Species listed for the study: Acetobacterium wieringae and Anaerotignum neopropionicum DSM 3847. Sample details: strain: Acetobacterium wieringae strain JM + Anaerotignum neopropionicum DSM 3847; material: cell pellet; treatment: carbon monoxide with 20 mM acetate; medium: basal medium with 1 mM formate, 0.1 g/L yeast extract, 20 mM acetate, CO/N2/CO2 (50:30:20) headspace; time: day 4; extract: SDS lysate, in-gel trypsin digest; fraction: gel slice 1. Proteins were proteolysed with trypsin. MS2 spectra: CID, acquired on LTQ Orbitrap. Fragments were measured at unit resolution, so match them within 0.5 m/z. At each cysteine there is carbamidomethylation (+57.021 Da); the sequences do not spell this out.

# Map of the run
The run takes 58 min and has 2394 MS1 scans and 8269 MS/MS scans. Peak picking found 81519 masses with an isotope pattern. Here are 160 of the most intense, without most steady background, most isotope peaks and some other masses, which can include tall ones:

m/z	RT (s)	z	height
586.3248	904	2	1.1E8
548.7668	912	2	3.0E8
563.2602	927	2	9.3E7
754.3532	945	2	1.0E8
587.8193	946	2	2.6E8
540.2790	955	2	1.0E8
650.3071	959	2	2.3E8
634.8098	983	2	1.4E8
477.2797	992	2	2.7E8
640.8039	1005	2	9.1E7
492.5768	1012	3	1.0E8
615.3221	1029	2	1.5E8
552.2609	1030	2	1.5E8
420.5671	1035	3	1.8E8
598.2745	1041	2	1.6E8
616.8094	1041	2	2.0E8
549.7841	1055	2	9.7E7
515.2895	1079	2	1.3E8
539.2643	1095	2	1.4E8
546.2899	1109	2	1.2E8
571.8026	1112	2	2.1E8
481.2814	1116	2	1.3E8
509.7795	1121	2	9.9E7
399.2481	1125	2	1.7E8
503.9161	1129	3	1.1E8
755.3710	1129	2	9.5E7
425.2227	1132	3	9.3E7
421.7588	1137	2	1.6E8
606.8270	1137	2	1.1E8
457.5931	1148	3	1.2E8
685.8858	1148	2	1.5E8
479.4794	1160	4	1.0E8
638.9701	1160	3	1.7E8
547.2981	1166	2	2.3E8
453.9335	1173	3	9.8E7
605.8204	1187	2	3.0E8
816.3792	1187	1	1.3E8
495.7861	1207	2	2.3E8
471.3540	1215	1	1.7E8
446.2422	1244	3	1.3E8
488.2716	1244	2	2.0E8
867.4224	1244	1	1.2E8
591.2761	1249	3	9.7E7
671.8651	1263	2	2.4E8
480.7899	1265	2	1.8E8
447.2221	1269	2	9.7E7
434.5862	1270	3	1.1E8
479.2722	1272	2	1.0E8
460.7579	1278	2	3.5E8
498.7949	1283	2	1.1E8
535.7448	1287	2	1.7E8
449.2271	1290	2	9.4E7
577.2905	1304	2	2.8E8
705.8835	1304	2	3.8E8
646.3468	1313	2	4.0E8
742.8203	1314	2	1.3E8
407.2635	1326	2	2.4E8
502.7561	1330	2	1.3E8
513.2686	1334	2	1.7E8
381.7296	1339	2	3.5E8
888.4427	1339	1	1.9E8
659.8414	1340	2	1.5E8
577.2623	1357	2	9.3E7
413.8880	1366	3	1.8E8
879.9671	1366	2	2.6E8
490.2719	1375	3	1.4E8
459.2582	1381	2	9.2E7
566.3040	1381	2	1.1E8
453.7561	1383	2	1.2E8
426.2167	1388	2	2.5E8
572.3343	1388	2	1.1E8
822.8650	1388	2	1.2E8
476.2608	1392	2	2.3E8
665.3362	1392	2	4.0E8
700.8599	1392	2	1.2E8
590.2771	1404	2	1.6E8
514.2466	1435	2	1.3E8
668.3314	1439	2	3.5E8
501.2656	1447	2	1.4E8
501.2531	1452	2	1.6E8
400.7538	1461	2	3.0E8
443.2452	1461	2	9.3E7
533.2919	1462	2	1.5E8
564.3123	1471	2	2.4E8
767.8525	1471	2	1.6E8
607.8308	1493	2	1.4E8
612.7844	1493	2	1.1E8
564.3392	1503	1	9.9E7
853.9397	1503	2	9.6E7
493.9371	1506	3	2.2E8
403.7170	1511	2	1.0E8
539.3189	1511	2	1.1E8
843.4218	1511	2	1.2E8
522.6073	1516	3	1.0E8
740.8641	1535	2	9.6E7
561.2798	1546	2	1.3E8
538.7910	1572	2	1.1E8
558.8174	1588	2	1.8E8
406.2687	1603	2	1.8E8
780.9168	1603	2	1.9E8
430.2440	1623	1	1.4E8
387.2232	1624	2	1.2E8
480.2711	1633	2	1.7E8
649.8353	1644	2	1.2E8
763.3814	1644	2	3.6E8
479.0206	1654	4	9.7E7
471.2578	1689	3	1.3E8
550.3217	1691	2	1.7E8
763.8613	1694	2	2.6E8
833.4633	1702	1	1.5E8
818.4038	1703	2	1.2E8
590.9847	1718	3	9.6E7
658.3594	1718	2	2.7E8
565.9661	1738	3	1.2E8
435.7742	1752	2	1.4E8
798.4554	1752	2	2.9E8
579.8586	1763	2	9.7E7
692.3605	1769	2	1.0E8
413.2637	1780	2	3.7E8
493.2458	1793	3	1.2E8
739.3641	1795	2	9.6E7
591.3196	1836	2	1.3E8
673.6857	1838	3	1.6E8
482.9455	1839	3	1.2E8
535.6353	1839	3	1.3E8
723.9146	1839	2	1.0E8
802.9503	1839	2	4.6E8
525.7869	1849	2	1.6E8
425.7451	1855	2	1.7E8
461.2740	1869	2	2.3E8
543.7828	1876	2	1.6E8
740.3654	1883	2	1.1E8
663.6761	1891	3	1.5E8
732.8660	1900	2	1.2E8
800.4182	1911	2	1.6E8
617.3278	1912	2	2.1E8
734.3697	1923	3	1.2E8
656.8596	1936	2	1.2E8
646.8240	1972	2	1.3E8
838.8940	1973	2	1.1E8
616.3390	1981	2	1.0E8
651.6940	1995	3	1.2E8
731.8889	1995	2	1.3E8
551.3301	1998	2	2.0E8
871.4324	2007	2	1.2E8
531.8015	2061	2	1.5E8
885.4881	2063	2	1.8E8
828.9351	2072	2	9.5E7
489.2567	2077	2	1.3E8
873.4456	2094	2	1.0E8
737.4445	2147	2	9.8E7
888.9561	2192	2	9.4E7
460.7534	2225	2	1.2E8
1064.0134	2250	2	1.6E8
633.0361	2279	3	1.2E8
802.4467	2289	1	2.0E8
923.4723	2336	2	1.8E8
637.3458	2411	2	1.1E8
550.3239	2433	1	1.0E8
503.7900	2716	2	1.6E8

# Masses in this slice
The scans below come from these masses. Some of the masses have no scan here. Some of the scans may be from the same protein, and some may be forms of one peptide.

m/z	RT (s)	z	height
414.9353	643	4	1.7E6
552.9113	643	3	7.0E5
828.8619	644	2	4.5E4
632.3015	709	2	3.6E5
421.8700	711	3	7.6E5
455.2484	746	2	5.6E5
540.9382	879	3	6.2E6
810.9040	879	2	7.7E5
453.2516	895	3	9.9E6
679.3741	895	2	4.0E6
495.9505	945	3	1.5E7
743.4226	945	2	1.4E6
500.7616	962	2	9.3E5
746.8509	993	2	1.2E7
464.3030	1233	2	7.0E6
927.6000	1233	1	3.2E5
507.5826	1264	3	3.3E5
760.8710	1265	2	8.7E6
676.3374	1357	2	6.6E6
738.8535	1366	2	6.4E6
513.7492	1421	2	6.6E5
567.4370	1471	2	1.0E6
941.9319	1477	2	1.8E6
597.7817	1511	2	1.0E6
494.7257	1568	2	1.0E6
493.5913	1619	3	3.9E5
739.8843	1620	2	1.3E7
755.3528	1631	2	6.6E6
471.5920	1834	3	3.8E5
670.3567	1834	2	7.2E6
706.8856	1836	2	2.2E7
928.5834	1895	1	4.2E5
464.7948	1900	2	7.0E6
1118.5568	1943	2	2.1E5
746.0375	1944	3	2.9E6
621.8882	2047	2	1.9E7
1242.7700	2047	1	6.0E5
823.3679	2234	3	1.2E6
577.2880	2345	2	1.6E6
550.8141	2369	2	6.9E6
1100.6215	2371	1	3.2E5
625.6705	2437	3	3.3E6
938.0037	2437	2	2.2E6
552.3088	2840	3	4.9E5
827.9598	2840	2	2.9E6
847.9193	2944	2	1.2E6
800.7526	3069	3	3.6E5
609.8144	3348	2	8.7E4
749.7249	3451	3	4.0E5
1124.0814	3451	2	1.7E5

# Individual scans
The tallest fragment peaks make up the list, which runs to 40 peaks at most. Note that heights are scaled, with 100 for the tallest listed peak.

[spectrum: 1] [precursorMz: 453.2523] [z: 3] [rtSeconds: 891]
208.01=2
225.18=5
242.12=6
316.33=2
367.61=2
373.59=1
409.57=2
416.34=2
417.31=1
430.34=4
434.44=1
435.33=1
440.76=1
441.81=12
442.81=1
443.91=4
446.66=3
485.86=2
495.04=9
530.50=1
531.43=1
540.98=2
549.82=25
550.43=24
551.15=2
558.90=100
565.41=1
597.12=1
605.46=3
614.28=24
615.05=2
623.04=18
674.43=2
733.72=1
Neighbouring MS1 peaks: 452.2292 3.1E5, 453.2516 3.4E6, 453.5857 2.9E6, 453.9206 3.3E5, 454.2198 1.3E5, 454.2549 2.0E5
Interpreted peaks: 430.34: y7^2+, 495.04: y8^2+, 558.90: y9^2+, 623.04: y10^2+, 242.12: b2, 549.82: y9-H2O^2+, 225.18: b2-NH3
Matches:
1. LQQEIDRVTQK [0.99]

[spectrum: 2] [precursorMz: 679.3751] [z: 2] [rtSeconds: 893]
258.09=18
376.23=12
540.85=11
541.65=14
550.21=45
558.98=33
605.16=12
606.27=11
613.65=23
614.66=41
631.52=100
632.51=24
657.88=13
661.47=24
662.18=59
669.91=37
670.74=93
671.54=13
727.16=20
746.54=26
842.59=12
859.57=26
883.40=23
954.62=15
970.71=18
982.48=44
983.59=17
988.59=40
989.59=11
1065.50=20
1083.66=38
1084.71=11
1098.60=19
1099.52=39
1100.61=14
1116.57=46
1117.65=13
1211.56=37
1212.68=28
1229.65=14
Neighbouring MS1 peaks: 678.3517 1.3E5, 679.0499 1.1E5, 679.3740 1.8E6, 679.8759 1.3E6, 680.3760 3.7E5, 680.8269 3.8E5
Interpreted peaks: 376.23: y3, 631.52: y5, 746.54: y6, 859.57: y7, 988.59: y8, 1116.57: y9, 558.98: y9^2+, 727.16: b6, 883.40: b7, 982.48: b8, 1083.66: b9, 1211.56: b10, 258.09: y2-NH3, 1098.60: y9-H2O, 1065.50: b9-H2O, 670.74: precursor-H2O^2+, 632.51: y5 isotope, 983.59: b8 isotope, 989.59: y8 isotope, 1084.71: b9 isotope, 1117.65: y9 isotope, 1212.68: b10 isotope
Matches:
1. LQQEIDRVTQK [0.99]

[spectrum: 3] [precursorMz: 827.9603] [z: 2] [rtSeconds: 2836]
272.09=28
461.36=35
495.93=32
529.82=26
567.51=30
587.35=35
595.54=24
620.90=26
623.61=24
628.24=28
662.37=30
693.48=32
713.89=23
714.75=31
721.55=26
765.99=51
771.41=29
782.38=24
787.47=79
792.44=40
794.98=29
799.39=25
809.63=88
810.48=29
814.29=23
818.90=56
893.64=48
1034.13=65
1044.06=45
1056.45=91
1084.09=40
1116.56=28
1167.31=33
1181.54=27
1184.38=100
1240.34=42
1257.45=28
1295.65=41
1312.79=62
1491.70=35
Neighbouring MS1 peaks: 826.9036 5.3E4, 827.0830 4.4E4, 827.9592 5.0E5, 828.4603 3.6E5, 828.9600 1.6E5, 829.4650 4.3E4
Interpreted peaks: 587.35: y6, 1056.45: y10, 1184.38: y11, 1312.79: y12, 272.09: b3, 1181.54: b11, 1295.65: b12, 818.90: precursor-H2O^2+
Matches:
1. TGIAQQLNEIINAAAK [0.90]

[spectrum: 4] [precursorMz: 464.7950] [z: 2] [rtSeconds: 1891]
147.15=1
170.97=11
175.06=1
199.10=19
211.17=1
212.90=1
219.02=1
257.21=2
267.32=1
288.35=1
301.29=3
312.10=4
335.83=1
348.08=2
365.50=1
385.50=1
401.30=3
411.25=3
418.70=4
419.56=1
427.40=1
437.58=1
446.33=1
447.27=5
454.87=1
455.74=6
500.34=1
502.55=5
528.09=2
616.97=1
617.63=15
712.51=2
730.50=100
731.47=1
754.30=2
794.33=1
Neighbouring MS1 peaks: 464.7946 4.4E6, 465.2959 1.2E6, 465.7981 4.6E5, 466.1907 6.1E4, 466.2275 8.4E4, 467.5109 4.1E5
Interpreted peaks: 401.30: y3, 502.55: y4, 617.63: y5, 730.50: y6, 199.10: b2, 312.10: b3, 528.09: b5, 754.30: b7, 170.97: a2, 455.74: precursor-H2O^2+, 731.47: y6 isotope
Matches:
1. VVLDTILR [0.99]

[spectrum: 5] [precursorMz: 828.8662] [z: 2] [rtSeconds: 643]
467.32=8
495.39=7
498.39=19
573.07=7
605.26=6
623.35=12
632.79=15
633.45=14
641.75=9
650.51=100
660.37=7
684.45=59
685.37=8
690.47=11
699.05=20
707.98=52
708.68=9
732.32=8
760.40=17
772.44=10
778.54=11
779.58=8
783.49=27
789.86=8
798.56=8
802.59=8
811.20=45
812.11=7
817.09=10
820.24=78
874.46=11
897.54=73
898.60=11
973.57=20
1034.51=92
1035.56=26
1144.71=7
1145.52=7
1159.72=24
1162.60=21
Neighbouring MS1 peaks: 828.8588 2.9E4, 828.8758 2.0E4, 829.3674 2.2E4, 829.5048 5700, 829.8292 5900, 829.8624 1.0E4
Interpreted peaks: 498.39: y3, 684.45: y5, 783.49: y6, 897.54: y7, 1034.51: y8, 1162.60: y9, 650.51: y10^2+, 707.98: y11^2+, 772.44: y12^2+, 495.39: b4, 623.35: b5, 760.40: b6, 874.46: b7, 973.57: b8, 1159.72: b10, 660.37: b11^2+, 1144.71: y9-H2O, 573.07: y9-H2O^2+, 699.05: y11-H2O^2+, 605.26: b5-H2O, 467.32: a4, 820.24: precursor-H2O^2+, 685.37: y5 isotope, 898.60: y7 isotope, 1035.56: y8 isotope
Matches:
1. IEDHQHNVGECYR [0.99]

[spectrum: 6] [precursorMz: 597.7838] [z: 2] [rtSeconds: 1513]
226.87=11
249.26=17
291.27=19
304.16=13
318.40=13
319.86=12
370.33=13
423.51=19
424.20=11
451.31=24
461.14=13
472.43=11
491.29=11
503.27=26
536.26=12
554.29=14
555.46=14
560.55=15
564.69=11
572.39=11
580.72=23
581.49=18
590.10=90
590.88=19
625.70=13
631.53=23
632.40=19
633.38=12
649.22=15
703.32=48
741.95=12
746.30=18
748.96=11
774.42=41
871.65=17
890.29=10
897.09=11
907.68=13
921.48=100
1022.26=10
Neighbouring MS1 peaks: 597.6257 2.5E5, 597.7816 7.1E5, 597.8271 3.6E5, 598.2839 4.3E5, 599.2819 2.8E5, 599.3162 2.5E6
Interpreted peaks: 631.53: y6, 304.16: b3, 451.31: b4, 370.33: y4-H2O
Matches:
1. MGDFIENAAAR [0.30]

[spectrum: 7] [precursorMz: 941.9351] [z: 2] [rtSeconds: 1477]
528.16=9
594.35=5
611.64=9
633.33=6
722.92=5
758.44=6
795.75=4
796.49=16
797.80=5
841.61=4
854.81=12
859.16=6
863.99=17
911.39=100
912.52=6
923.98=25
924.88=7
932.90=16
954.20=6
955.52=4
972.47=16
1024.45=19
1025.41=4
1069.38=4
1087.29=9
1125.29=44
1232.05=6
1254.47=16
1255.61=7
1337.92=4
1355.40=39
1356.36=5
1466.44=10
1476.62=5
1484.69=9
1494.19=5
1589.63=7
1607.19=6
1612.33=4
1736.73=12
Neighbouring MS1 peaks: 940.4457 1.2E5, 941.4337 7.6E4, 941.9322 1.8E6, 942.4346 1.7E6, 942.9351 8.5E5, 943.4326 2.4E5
Interpreted peaks: none
Matches: not identified

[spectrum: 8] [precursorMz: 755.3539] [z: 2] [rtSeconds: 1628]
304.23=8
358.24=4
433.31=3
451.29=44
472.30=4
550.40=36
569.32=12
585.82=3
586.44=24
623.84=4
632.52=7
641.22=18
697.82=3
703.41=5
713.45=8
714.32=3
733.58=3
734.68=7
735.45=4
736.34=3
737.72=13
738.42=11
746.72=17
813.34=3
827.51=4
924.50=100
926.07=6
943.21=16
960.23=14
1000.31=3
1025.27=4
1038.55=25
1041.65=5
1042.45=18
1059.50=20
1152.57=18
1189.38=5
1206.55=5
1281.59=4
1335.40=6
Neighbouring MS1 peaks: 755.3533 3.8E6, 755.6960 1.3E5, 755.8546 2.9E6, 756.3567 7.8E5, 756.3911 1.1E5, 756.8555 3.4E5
Interpreted peaks: 304.23: y2, 451.29: y3, 550.40: y4, 713.45: y5, 827.51: y6, 924.50: y7, 1038.55: y8, 1152.57: y9, 1281.59: y10, 641.22: y10^2+, 697.82: y11^2+, 358.24: b3, 472.30: b4, 586.44: b5, 1059.50: b9, 1206.55: b10, 433.31: y3-H2O, 632.52: y10-H2O^2+, 569.32: b5-NH3, 1041.65: b9-H2O, 1042.45: b9-NH3, 746.72: precursor-H2O^2+, 714.32: y5 isotope
Matches:
1. DIENNPNYVFER [0.99]

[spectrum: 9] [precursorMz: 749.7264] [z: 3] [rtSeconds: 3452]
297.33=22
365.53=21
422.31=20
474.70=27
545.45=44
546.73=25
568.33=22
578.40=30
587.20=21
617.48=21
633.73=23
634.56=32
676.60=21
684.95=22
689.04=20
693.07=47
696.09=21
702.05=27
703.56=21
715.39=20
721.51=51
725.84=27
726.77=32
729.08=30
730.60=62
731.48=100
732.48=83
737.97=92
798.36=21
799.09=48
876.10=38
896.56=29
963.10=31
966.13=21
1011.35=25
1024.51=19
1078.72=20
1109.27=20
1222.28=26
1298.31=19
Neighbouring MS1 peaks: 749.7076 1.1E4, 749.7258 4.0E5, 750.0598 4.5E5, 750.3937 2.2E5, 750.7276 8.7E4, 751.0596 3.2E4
Interpreted peaks: 545.45: y5, 896.56: y8, 1024.51: y19^2+, 676.60: b13^2+, 726.77: b14^2+, 617.48: y11-H2O^2+
Matches:
1. SLGNGIDPLELIETYSADALR [0.90]

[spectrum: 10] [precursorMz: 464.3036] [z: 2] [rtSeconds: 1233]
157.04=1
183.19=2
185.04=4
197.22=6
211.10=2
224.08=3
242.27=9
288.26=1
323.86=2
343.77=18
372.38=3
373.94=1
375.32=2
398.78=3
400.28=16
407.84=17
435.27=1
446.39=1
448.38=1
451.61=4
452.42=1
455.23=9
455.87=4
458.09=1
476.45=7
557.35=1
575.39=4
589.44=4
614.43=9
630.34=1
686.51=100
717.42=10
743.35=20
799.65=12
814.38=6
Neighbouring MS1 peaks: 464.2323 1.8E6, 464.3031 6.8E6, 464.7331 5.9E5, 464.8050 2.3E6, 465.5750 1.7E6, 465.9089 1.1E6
Interpreted peaks: 375.32: y3, 476.45: y4, 589.44: y5, 686.51: y6, 343.77: y6^2+, 799.65: y7, 400.28: y7^2+, 242.27: b2, 455.23: precursor-H2O^2+
Matches:
1. KLPITISR [0.99]

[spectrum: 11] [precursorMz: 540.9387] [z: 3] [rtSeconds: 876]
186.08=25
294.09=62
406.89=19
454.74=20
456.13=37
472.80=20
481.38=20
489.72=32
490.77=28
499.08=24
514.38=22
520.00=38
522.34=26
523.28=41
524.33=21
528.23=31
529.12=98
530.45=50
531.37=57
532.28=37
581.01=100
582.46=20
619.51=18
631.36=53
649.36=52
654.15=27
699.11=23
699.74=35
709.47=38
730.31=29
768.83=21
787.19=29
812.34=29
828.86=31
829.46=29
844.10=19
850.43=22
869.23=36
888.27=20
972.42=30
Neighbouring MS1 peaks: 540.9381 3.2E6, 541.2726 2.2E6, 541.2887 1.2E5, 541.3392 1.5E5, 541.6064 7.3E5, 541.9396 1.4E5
Interpreted peaks: 649.36: y6, 619.51: y11^2+, 186.08: b2, 972.42: b9, 730.31: y7-H2O, 472.80: y9-H2O^2+, 528.23: b10-H2O^2+
Matches:
1. GKPTCDLTVTGTTNR [0.90]

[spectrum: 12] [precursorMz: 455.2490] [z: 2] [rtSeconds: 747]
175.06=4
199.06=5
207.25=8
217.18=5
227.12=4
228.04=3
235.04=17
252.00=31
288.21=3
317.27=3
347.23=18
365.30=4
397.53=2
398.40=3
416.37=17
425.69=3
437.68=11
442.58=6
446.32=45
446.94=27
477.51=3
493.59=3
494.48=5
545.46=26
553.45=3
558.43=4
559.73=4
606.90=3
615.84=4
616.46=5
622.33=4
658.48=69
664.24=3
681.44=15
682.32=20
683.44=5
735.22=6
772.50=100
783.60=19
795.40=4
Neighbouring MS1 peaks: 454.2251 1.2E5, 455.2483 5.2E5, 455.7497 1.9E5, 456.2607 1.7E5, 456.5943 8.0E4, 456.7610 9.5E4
Interpreted peaks: 175.06: y1, 288.21: y2, 416.37: y3, 545.46: y4, 658.48: y5, 772.50: y6, 252.00: b2, 365.30: b3, 494.48: b4, 622.33: b5, 398.40: y3-H2O, 235.04: b2-NH3, 347.23: b3-H2O, 446.32: precursor-H2O^2+
Matches:
1. HNLEQIR [0.99]

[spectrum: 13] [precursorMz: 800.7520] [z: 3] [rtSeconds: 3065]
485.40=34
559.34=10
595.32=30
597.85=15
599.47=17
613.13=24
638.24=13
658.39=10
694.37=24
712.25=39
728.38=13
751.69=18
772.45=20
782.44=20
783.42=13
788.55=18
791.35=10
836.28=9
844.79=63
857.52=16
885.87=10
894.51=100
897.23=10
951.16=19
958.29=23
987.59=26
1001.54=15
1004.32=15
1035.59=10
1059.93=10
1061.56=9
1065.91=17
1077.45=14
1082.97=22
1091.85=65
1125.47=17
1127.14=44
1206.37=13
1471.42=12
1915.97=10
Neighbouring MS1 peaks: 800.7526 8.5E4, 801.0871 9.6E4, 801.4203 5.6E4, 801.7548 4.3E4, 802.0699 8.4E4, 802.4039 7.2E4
Interpreted peaks: 485.40: y5, 728.38: y7, 857.52: y8, 1004.32: y9, 559.34: y10^2+, 638.24: y12^2+, 844.79: y16^2+, 894.51: y17^2+, 951.16: y18^2+, 1001.54: y19^2+, 1065.91: y20^2+, 613.13: b6, 712.25: b7, 1125.47: b11, 772.45: b15^2+, 1915.97: b18, 958.29: b18^2+, 1035.59: b20^2+, 1091.85: b21^2+, 1127.14: b22^2+, 694.37: b7-H2O, 597.85: b12-H2O^2+, 1082.97: b21-H2O^2+, 885.87: y17-NH3^2+ or y17-H2O^2+
Matches:
1. GIVETIVGDQLSALM(ox)EENPGIAK [0.99]

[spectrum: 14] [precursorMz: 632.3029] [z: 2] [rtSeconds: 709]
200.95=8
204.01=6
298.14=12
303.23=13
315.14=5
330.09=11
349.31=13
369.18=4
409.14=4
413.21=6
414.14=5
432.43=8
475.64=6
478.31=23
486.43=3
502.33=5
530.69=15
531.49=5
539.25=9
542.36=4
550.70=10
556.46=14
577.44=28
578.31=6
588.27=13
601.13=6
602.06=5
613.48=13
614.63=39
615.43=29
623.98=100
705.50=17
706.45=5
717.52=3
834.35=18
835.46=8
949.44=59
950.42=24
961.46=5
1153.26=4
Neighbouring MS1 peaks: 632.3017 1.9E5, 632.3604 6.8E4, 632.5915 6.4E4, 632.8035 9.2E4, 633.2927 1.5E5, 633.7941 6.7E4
Interpreted peaks: 349.31: y3, 478.31: y4, 577.44: y5, 705.50: y6, 834.35: y7, 949.44: y8, 475.64: y8^2+, 539.25: y9^2+, 315.14: b2, 298.14: b2-NH3, 413.21: b3-NH3, 542.36: b4-NH3, 578.31: y5 isotope, 706.45: y6 isotope, 835.46: y7 isotope, 950.42: y8 isotope
Matches:
1. WQDEKVESSR [0.99]

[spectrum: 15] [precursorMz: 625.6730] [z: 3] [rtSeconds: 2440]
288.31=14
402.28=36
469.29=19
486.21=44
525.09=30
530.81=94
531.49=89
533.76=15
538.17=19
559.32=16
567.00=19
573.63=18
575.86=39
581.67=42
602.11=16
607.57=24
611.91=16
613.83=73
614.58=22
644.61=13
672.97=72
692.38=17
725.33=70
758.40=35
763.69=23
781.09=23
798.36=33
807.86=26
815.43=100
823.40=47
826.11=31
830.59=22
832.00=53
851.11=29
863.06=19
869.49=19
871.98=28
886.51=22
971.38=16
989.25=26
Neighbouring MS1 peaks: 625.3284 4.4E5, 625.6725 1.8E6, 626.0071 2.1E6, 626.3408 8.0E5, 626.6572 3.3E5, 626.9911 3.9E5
Interpreted peaks: 288.31: y2, 402.28: y3, 758.40: y6, 815.43: y7, 886.51: y8, 525.09: y9^2+, 575.86: y10^2+, 832.00: y15^2+, 530.81: b10^2+, 559.32: b11^2+, 672.97: b13^2+, 851.11: b16^2+, 567.00: y10-H2O^2+, 486.21: b9-H2O^2+, 607.57: b12-H2O^2+, 725.33: b7 or y13^2+
Matches:
1. IVNVDALTYAGNLENLR [0.99]

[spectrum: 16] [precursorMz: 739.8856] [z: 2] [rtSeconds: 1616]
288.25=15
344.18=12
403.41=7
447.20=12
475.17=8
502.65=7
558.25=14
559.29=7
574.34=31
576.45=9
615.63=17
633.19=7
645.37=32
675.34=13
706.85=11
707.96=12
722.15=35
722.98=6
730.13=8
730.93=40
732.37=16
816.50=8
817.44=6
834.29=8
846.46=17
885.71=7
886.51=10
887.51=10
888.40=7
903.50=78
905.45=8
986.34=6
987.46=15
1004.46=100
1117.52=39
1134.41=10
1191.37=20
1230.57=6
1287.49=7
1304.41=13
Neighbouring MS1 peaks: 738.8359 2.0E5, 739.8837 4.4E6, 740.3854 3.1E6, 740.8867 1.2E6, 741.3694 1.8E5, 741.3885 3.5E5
Interpreted peaks: 288.25: y2, 403.41: y3, 574.34: y5, 645.37: y6, 732.37: y7, 846.46: y8, 903.50: y9, 1004.46: y10, 502.65: y10^2+, 1117.52: y11, 1230.57: y12, 475.17: b4, 576.45: b5, 905.45: b9, 886.51: y9-NH3, 986.34: y10-H2O, 987.46: y10-NH3, 344.18: b3-H2O, 558.25: b5-H2O, 816.50: b8-H2O, 447.20: a4, 730.93: precursor-H2O^2+
Matches:
1. FTIITGNSAGNDIR [0.99]

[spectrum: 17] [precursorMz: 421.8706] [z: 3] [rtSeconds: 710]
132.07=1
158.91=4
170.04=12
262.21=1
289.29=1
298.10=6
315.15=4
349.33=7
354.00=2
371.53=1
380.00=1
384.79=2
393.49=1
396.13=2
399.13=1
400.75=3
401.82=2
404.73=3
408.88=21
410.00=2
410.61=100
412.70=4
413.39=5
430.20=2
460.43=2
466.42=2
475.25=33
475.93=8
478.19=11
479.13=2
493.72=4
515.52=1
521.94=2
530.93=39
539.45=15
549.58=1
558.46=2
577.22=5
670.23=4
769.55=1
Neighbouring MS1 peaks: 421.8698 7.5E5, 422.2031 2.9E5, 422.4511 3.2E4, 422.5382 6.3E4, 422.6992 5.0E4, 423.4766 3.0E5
Same neutral mass as scan 14, in a different charge state and at about the same time. Shared peaks include that scan's b2, y3, y4, y5, y8^2+ and y9^2+.
Interpreted peaks: 349.33: y3, 478.19: y4, 577.22: y5, 475.25: y8^2+, 539.45: y9^2+, 315.15: b2, 408.88: y7-H2O^2+, 466.42: y8-H2O^2+, 298.10: b2-NH3, 670.23: b5-NH3, 479.13: y4 isotope
Matches:
1. WQDEKVESSR [0.99]

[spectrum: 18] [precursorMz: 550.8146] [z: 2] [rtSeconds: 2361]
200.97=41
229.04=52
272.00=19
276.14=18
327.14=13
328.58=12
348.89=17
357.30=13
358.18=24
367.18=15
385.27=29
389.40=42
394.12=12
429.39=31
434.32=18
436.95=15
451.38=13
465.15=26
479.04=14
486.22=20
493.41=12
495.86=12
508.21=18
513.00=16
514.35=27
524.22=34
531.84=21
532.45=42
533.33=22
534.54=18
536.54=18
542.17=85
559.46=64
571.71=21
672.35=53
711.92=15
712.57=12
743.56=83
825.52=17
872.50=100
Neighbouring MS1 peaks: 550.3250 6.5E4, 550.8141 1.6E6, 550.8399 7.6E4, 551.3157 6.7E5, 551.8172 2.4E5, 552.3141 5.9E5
Interpreted peaks: 276.14: y2, 389.40: y3, 559.46: y5, 672.35: y6, 743.56: y7, 872.50: y8, 436.95: y8^2+, 493.41: y9^2+, 229.04: b2, 358.18: b3, 429.39: b4, 712.57: b7, 825.52: b8, 524.22: b5-H2O, 200.97: a2
Matches:
1. DLEALGLLEK [0.99]

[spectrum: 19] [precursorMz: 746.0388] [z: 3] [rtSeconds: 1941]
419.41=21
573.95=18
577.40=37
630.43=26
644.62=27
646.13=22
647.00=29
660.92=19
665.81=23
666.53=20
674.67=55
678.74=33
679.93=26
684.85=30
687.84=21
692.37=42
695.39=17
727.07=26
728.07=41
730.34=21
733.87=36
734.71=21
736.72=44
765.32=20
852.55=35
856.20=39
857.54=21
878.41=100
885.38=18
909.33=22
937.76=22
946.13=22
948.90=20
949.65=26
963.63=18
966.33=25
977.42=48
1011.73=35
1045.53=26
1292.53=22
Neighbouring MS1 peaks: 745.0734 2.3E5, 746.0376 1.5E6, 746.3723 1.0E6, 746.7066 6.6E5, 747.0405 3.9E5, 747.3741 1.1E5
Interpreted peaks: 419.41: y5, 577.40: y7, 692.37: y8, 878.41: y10, 977.42: y11, 573.95: b10^2+, 630.43: b11^2+, 909.33: b17^2+, 966.33: b19^2+ or b9-NH3
Matches:
1. EKDPALSEIYIVEGDSAGGSAK [0.90]

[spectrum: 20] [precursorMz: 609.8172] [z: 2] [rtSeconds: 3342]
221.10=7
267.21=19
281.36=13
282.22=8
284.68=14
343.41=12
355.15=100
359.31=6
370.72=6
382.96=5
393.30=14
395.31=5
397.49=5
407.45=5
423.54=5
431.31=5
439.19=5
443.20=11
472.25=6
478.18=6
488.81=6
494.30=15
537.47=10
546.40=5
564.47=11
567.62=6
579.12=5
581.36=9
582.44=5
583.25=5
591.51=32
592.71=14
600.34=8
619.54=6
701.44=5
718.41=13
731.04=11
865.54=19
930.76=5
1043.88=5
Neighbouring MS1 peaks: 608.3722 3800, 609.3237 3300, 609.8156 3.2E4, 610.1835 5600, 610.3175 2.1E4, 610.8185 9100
Interpreted peaks: none
Matches: none found

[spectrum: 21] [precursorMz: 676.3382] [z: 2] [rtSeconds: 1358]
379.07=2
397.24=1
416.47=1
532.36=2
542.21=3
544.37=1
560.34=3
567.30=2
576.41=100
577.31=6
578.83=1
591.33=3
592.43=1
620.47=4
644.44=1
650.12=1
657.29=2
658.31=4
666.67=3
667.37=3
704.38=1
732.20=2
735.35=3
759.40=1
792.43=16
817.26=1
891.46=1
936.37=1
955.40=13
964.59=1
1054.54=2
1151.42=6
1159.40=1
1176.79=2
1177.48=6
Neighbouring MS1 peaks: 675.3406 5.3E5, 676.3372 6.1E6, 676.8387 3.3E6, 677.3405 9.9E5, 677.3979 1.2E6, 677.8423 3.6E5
Interpreted peaks: 620.47: y5, 735.35: y6, 792.43: y7, 955.40: y8, 1151.42: y10, 576.41: y10^2+, 560.34: b5, 1177.48: b11, 567.30: y10-H2O^2+, 542.21: b5-H2O, 667.37: precursor-H2O^2+
Matches:
1. SLPVYGDGM(ox)QIR [0.99]

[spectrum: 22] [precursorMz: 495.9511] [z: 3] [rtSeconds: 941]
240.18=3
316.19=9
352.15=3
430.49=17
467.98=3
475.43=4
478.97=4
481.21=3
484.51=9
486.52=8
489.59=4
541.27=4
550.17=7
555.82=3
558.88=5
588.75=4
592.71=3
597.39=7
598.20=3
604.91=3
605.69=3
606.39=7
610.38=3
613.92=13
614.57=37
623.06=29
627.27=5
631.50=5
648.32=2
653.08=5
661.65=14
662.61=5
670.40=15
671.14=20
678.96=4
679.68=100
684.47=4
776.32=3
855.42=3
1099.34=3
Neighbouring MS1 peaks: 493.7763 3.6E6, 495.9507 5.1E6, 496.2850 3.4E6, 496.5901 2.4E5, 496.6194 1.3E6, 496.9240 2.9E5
Compared with scan 2, this peptide measures about 128.10 Da heavier. Recurring here: that scan's y5 and y9^2+. Shifted by that mass: scan 2's b6 to 855.42 (b7 here).
Interpreted peaks: 475.43: y4, 631.50: y5, 316.19: y5^2+, 430.49: y7^2+, 558.88: y9^2+, 623.06: y10^2+, 679.68: y11^2+, 627.27: b5, 855.42: b7, 555.82: b9^2+, 606.39: b10^2+, 613.92: y10-H2O^2+, 610.38: b5-NH3, 661.65: b11-H2O^2+, 670.40: b11^2+ or y11-H2O^2+
Matches:
1. KLQQEIDRVTQK [0.99]

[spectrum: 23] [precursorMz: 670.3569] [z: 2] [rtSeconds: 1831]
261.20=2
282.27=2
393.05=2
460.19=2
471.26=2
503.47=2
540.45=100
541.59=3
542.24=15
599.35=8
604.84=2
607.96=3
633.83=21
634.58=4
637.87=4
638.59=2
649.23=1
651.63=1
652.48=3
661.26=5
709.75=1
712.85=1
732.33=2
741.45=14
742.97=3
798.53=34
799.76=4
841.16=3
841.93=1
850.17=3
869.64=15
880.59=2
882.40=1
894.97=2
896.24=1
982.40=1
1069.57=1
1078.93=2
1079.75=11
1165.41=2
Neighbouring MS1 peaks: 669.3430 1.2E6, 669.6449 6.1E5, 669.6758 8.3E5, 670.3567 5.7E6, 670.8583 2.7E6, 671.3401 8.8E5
Interpreted peaks: 460.19: y4, 741.45: y7, 798.53: y8, 869.64: y9, 1079.75: y11, 540.45: y11^2+, 604.84: y12^2+, 261.20: b2, 471.26: b4, 542.24: b5, 599.35: b6, 880.59: b9, 661.26: precursor-H2O^2+
Matches:
1. MEPLAGPALDAVR [0.99]

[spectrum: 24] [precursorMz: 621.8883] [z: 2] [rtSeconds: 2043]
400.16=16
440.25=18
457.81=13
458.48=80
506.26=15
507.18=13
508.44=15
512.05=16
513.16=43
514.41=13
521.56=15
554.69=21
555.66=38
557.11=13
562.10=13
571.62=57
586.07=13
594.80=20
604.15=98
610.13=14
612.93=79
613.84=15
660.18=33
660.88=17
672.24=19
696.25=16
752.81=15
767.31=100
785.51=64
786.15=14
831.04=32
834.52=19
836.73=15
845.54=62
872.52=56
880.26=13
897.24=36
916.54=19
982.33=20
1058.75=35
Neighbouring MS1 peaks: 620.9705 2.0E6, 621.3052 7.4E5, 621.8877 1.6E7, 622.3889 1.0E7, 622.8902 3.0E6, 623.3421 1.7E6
Interpreted peaks: 571.62: y5, 872.52: y8, 1058.75: y10, 440.25: b5-H2O, 458.48: y4 or b5, 785.51: y7 or b8, 612.93: precursor-H2O^2+
Matches:
1. LASVSTILPITK [0.90]

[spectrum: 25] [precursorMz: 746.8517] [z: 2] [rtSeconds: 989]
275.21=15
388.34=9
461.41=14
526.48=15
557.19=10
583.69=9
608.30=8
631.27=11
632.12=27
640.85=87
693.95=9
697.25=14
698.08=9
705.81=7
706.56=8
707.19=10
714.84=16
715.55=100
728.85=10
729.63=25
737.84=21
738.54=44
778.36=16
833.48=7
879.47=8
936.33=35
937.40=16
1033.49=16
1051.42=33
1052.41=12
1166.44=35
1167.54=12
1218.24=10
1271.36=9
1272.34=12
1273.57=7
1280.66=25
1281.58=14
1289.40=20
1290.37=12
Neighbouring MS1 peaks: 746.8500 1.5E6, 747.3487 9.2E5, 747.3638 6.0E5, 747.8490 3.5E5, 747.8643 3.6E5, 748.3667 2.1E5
Interpreted peaks: 275.21: y3, 388.34: y4, 631.27: y6, 778.36: y7, 879.47: y8, 936.33: y9, 1051.42: y10, 526.48: y10^2+, 1166.44: y11, 583.69: y11^2+, 1280.66: y12, 640.85: y12^2+, 557.19: b5, 715.55: b7, 1218.24: b11, 1289.40: b12, 1033.49: y10-H2O, 1271.36: b12-H2O, 1272.34: b12-NH3, 697.25: b7-H2O or y13^2+, 737.84: precursor-H2O^2+, 937.40: y9 isotope, 1052.41: y10 isotope, 1167.54: y11 isotope, 1281.58: y12 isotope, 1290.37: b12 isotope
Matches:
1. VLNDDGTM(ox)NELAGK [0.99]

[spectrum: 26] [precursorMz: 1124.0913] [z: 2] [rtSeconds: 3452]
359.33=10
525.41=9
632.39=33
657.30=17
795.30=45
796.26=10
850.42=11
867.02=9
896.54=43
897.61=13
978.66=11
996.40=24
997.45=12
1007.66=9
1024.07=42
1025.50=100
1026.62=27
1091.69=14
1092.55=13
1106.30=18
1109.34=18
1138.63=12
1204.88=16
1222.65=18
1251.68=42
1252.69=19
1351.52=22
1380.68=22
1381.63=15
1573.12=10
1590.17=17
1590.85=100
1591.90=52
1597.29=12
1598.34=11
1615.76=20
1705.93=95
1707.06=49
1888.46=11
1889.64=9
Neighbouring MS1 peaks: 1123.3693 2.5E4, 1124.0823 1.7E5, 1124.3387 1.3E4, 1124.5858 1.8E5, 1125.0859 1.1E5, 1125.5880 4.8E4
Interpreted peaks: 359.33: y3, 632.39: y6, 795.30: y7, 896.54: y8, 1025.50: y9, 1138.63: y10, 1251.68: y11, 1380.68: y12, 1590.85: y14, 1705.93: y15, 1024.07: y19^2+, 657.30: b7, 996.40: b10, 1109.34: b11, 1222.65: b12, 1351.52: b13, 1615.76: b15, 525.41: b6-NH3, 850.42: b9-NH3, 978.66: b10-H2O, 1091.69: b11-H2O, 796.26: y7 isotope, 897.61: y8 isotope, 997.45: b10 isotope, 1026.62: y9 isotope, 1252.69: y11 isotope, 1381.63: y12 isotope, 1591.90: y14 isotope, 1707.06: y15 isotope
Matches:
1. SLGNGIDPLELIETYSADALR [0.90]

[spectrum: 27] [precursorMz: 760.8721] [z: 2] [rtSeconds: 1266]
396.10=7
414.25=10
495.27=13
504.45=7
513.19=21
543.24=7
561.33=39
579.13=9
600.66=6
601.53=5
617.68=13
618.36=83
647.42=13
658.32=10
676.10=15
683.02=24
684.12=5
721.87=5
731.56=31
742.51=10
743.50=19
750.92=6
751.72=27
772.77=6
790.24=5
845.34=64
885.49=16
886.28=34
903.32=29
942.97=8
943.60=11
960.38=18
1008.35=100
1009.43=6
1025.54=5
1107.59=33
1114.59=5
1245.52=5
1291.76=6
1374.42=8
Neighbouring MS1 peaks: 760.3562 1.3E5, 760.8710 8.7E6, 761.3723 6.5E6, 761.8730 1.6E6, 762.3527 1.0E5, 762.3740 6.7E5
Interpreted peaks: 561.33: y5, 618.36: y6, 731.56: y7, 845.34: y8, 1008.35: y9, 1107.59: y10, 647.42: y12^2+, 683.02: y13^2+, 414.25: b5, 513.19: b6, 676.10: b7, 790.24: b8, 903.32: b9, 960.38: b10, 1245.52: b13, 1374.42: b14, 543.24: y5-H2O, 396.10: b5-H2O, 495.27: b6-H2O, 658.32: b7-H2O, 885.49: b9-H2O, 886.28: b9-NH3, 1114.59: b12-NH3, 751.72: precursor-H2O^2+, 1009.43: y9 isotope
Matches:
1. GVAGEVYNIGGNNEK [0.99]

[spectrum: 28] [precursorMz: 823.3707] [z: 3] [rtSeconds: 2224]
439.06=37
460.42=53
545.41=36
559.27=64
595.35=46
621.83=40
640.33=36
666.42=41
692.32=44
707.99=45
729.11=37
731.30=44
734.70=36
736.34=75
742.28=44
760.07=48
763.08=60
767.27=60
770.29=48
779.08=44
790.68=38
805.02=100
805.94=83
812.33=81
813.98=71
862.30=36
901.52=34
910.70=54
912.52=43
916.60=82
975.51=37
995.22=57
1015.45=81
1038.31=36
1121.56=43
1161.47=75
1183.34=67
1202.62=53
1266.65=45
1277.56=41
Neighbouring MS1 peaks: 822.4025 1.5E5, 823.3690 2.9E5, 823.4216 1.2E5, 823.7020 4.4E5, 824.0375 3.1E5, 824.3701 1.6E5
Interpreted peaks: 439.06: y3, 666.42: y5, 912.52: y7, 763.08: y13^2+, 640.33: b5, 621.83: b11^2+, 779.08: b14^2+, 1015.45: b18^2+, 1161.47: b20^2+ or y20^2+
Matches:
1. FTM(ox)DEGCSQAVNEAFVNLYEK [0.60]

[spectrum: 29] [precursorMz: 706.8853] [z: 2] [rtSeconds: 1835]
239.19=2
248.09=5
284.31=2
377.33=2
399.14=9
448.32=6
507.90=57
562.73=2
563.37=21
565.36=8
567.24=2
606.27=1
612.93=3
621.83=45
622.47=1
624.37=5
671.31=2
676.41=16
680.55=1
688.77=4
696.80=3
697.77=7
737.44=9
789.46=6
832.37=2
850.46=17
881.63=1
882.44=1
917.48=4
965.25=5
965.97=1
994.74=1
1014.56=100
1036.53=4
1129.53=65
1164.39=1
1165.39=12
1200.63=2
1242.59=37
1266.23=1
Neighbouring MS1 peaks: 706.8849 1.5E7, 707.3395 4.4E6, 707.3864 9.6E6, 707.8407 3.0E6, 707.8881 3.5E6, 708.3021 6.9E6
Interpreted peaks: 248.09: y2, 377.33: y3, 448.32: y4, 563.37: y5, 676.41: y6, 789.46: y7, 917.48: y8, 1014.56: y9, 507.90: y9^2+, 1129.53: y10, 565.36: y10^2+, 1242.59: y11, 621.83: y11^2+, 671.31: y12^2+, 284.31: b3, 399.14: b4, 624.37: b6, 737.44: b7, 850.46: b8, 1036.53: b10, 1165.39: b11, 612.93: y11-H2O^2+, 606.27: b6-H2O, 697.77: precursor-H2O^2+
Matches:
1. AVIDPQLLDAETK [0.99]

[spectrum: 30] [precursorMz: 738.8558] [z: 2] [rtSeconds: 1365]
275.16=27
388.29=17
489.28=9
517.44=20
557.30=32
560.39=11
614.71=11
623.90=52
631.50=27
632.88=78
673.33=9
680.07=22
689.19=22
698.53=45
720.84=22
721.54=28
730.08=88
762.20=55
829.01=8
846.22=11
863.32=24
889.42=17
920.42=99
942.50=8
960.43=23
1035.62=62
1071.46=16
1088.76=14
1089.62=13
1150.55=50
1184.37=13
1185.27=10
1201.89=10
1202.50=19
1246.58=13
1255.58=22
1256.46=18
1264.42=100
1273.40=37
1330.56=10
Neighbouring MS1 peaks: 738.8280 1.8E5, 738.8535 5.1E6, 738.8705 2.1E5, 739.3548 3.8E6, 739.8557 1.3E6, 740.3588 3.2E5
Against scan 25, this peptide measures about 15.99 Da lighter. Shared peaks include that scan's b5, y3, y4 and y6. Shifted by that mass: scan 25's b11 to 1202.50, b12 to 1273.40, y7 to 762.20, y8 to 863.32, y9 to 920.42.
Interpreted peaks: 275.16: y3, 388.29: y4, 517.44: y5, 631.50: y6, 762.20: y7, 863.32: y8, 920.42: y9, 1035.62: y10, 1150.55: y11, 1264.42: y12, 632.88: y12^2+, 689.19: y13^2+, 557.30: b5, 846.22: b8, 960.43: b9, 1202.50: b11, 1273.40: b12, 1330.56: b13, 1246.58: y12-H2O, 623.90: y12-H2O^2+, 942.50: b9-H2O, 1071.46: b10-H2O, 1255.58: b12-H2O, 730.08: precursor-H2O^2+, 1256.46: b12-H2O isotope
Matches:
1. VLNDDGTMNELAGK [0.99]

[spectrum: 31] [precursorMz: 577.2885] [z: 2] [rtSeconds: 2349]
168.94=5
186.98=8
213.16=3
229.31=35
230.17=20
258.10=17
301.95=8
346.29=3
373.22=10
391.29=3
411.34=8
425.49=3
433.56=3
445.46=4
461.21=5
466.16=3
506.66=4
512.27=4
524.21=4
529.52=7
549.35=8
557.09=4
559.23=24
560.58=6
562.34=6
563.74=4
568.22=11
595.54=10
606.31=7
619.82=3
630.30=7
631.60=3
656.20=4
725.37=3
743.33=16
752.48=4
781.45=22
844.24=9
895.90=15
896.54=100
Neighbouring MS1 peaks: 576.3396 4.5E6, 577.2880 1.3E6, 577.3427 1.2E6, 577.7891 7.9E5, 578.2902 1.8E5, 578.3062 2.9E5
Interpreted peaks: 411.34: y3, 595.54: y5, 781.45: y6, 391.29: y6^2+, 896.54: y7, 258.10: b2, 373.22: b3, 559.23: b4, 630.30: b5, 743.33: b6, 725.37: b6-H2O, 568.22: precursor-H2O^2+
Matches:
1. AWDWALTYK [0.99]

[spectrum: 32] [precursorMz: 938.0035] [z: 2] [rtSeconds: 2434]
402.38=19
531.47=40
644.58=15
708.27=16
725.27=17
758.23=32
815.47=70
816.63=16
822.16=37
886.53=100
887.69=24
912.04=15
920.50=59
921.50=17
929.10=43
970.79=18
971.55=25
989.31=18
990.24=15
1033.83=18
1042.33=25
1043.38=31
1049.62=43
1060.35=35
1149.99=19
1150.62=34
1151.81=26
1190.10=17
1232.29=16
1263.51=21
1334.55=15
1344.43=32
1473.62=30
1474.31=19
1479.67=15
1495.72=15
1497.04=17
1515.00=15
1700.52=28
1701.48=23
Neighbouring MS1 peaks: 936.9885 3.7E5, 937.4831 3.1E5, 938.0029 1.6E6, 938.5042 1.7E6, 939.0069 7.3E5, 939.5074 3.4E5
Same neutral mass as scan 15, in a different charge state and at about the same time. The peaks in common include scan 15's y3, y6, y7 and y8.
Interpreted peaks: 402.38: y3, 531.47: y4, 758.23: y6, 815.47: y7, 886.53: y8, 1049.62: y9, 1150.62: y10, 1263.51: y11, 1334.55: y12, 725.27: b7, 989.31: b9, 1060.35: b10, 1344.43: b13, 1473.62: b14, 1700.52: b16, 708.27: b7-NH3, 971.55: b9-H2O, 1042.33: b10-H2O, 1043.38: b10-NH3, 929.10: precursor-H2O^2+, 816.63: y7 isotope, 887.69: y8 isotope, 1151.81: y10 isotope, 1701.48: b16 isotope
Matches:
1. IVNVDALTYAGNLENLR [0.99]

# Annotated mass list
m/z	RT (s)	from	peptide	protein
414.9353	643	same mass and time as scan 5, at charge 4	IEDHQHNVGECYR	valS
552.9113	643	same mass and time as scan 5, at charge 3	IEDHQHNVGECYR	valS
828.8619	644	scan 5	IEDHQHNVGECYR	valS
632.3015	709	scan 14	WQDEKVESSR	valS
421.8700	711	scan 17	WQDEKVESSR	valS
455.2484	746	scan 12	HNLEQIR	valS
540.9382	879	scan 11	GKPTCDLTVTGTTNR	gyrB
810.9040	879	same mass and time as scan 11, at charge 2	GKPTCDLTVTGTTNR	gyrB
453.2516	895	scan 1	LQQEIDRVTQK	valS
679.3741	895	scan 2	LQQEIDRVTQK	valS
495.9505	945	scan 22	KLQQEIDRVTQK	valS
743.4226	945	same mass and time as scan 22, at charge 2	KLQQEIDRVTQK	valS
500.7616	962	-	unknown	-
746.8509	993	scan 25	VLNDDGTM(ox)NELAGK	valS
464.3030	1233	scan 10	KLPITISR	rfbB
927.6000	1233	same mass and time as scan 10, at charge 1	KLPITISR	rfbB
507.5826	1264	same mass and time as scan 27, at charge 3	GVAGEVYNIGGNNEK	rfbB
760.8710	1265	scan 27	GVAGEVYNIGGNNEK	rfbB
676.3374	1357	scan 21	SLPVYGDGM(ox)QIR	rfbB
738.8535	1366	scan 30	VLNDDGTMNELAGK	valS
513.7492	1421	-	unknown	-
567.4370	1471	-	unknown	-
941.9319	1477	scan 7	unknown	-
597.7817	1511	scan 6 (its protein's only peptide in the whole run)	MGDFIENAAAR (only a guess)	Dinitrogenase iron-molybdenum cofactor biosynthesis protein (A0A5D0WUY9), if the peptide is right (rests on one peptide)
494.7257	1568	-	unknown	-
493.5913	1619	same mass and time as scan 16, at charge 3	FTIITGNSAGNDIR	valS
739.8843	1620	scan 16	FTIITGNSAGNDIR	valS
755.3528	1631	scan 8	DIENNPNYVFER	rfbB
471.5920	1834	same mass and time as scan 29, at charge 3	AVIDPQLLDAETK	metK
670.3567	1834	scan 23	MEPLAGPALDAVR	valS
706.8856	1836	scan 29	AVIDPQLLDAETK	metK
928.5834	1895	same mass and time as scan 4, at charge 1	VVLDTILR	valS
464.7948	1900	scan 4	VVLDTILR	valS
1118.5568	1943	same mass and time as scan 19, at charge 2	EKDPALSEIYIVEGDSAGGSAK	gyrB
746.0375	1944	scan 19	EKDPALSEIYIVEGDSAGGSAK	gyrB
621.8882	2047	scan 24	LASVSTILPITK	valS
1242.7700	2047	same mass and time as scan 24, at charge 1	LASVSTILPITK	valS
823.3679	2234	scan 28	FTM(ox)DEGCSQAVNEAFVNLYEK (uncertain)	valS, if the peptide is right
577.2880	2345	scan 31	AWDWALTYK	valS
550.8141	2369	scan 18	DLEALGLLEK	valS
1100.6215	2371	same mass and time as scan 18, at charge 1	DLEALGLLEK	valS
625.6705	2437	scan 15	IVNVDALTYAGNLENLR	rfbB
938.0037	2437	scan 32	IVNVDALTYAGNLENLR	rfbB
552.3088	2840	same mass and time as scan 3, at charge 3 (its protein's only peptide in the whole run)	TGIAQQLNEIINAAAK	Flagellar hook-associated protein 2 (A0A5D0WPJ0) (rests on one peptide)
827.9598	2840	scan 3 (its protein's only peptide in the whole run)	TGIAQQLNEIINAAAK	Flagellar hook-associated protein 2 (A0A5D0WPJ0) (rests on one peptide)
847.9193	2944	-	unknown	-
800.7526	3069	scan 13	GIVETIVGDQLSALM(ox)EENPGIAK	gyrB
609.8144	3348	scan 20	unknown	-
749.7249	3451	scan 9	SLGNGIDPLELIETYSADALR	valS
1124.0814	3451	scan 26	SLGNGIDPLELIETYSADALR	valS

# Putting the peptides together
- Scans 1, 2, 4, 5, 9, 12, 14, 16, 17, 18, 22, 23, 24, 25, 26, 30 and 31: 13 peptides of Valine--tRNA ligase (valS, A0A1F2PGV8). These scans cover residues 118-126, 291-311, 327-349, 366-378, 530-574, 677-684, 779-790 and 830-841 of its 882 residues. Scan 28 may belong here too.
- Scans 8, 10, 15, 21, 27 and 32: 5 peptides of dTDP-glucose 4,6-dehydratase (rfbB, A0A5D0WV44). These scans cover residues 30-58, 184-191, 218-229 and 248-262 of its 367 residues.
- Scans 11, 13 and 19: 3 peptides of DNA gyrase subunit B (gyrB, A0A1F2PIN9). These scans cover residues 151-165, 351-373 and 416-437 of its 638 residues.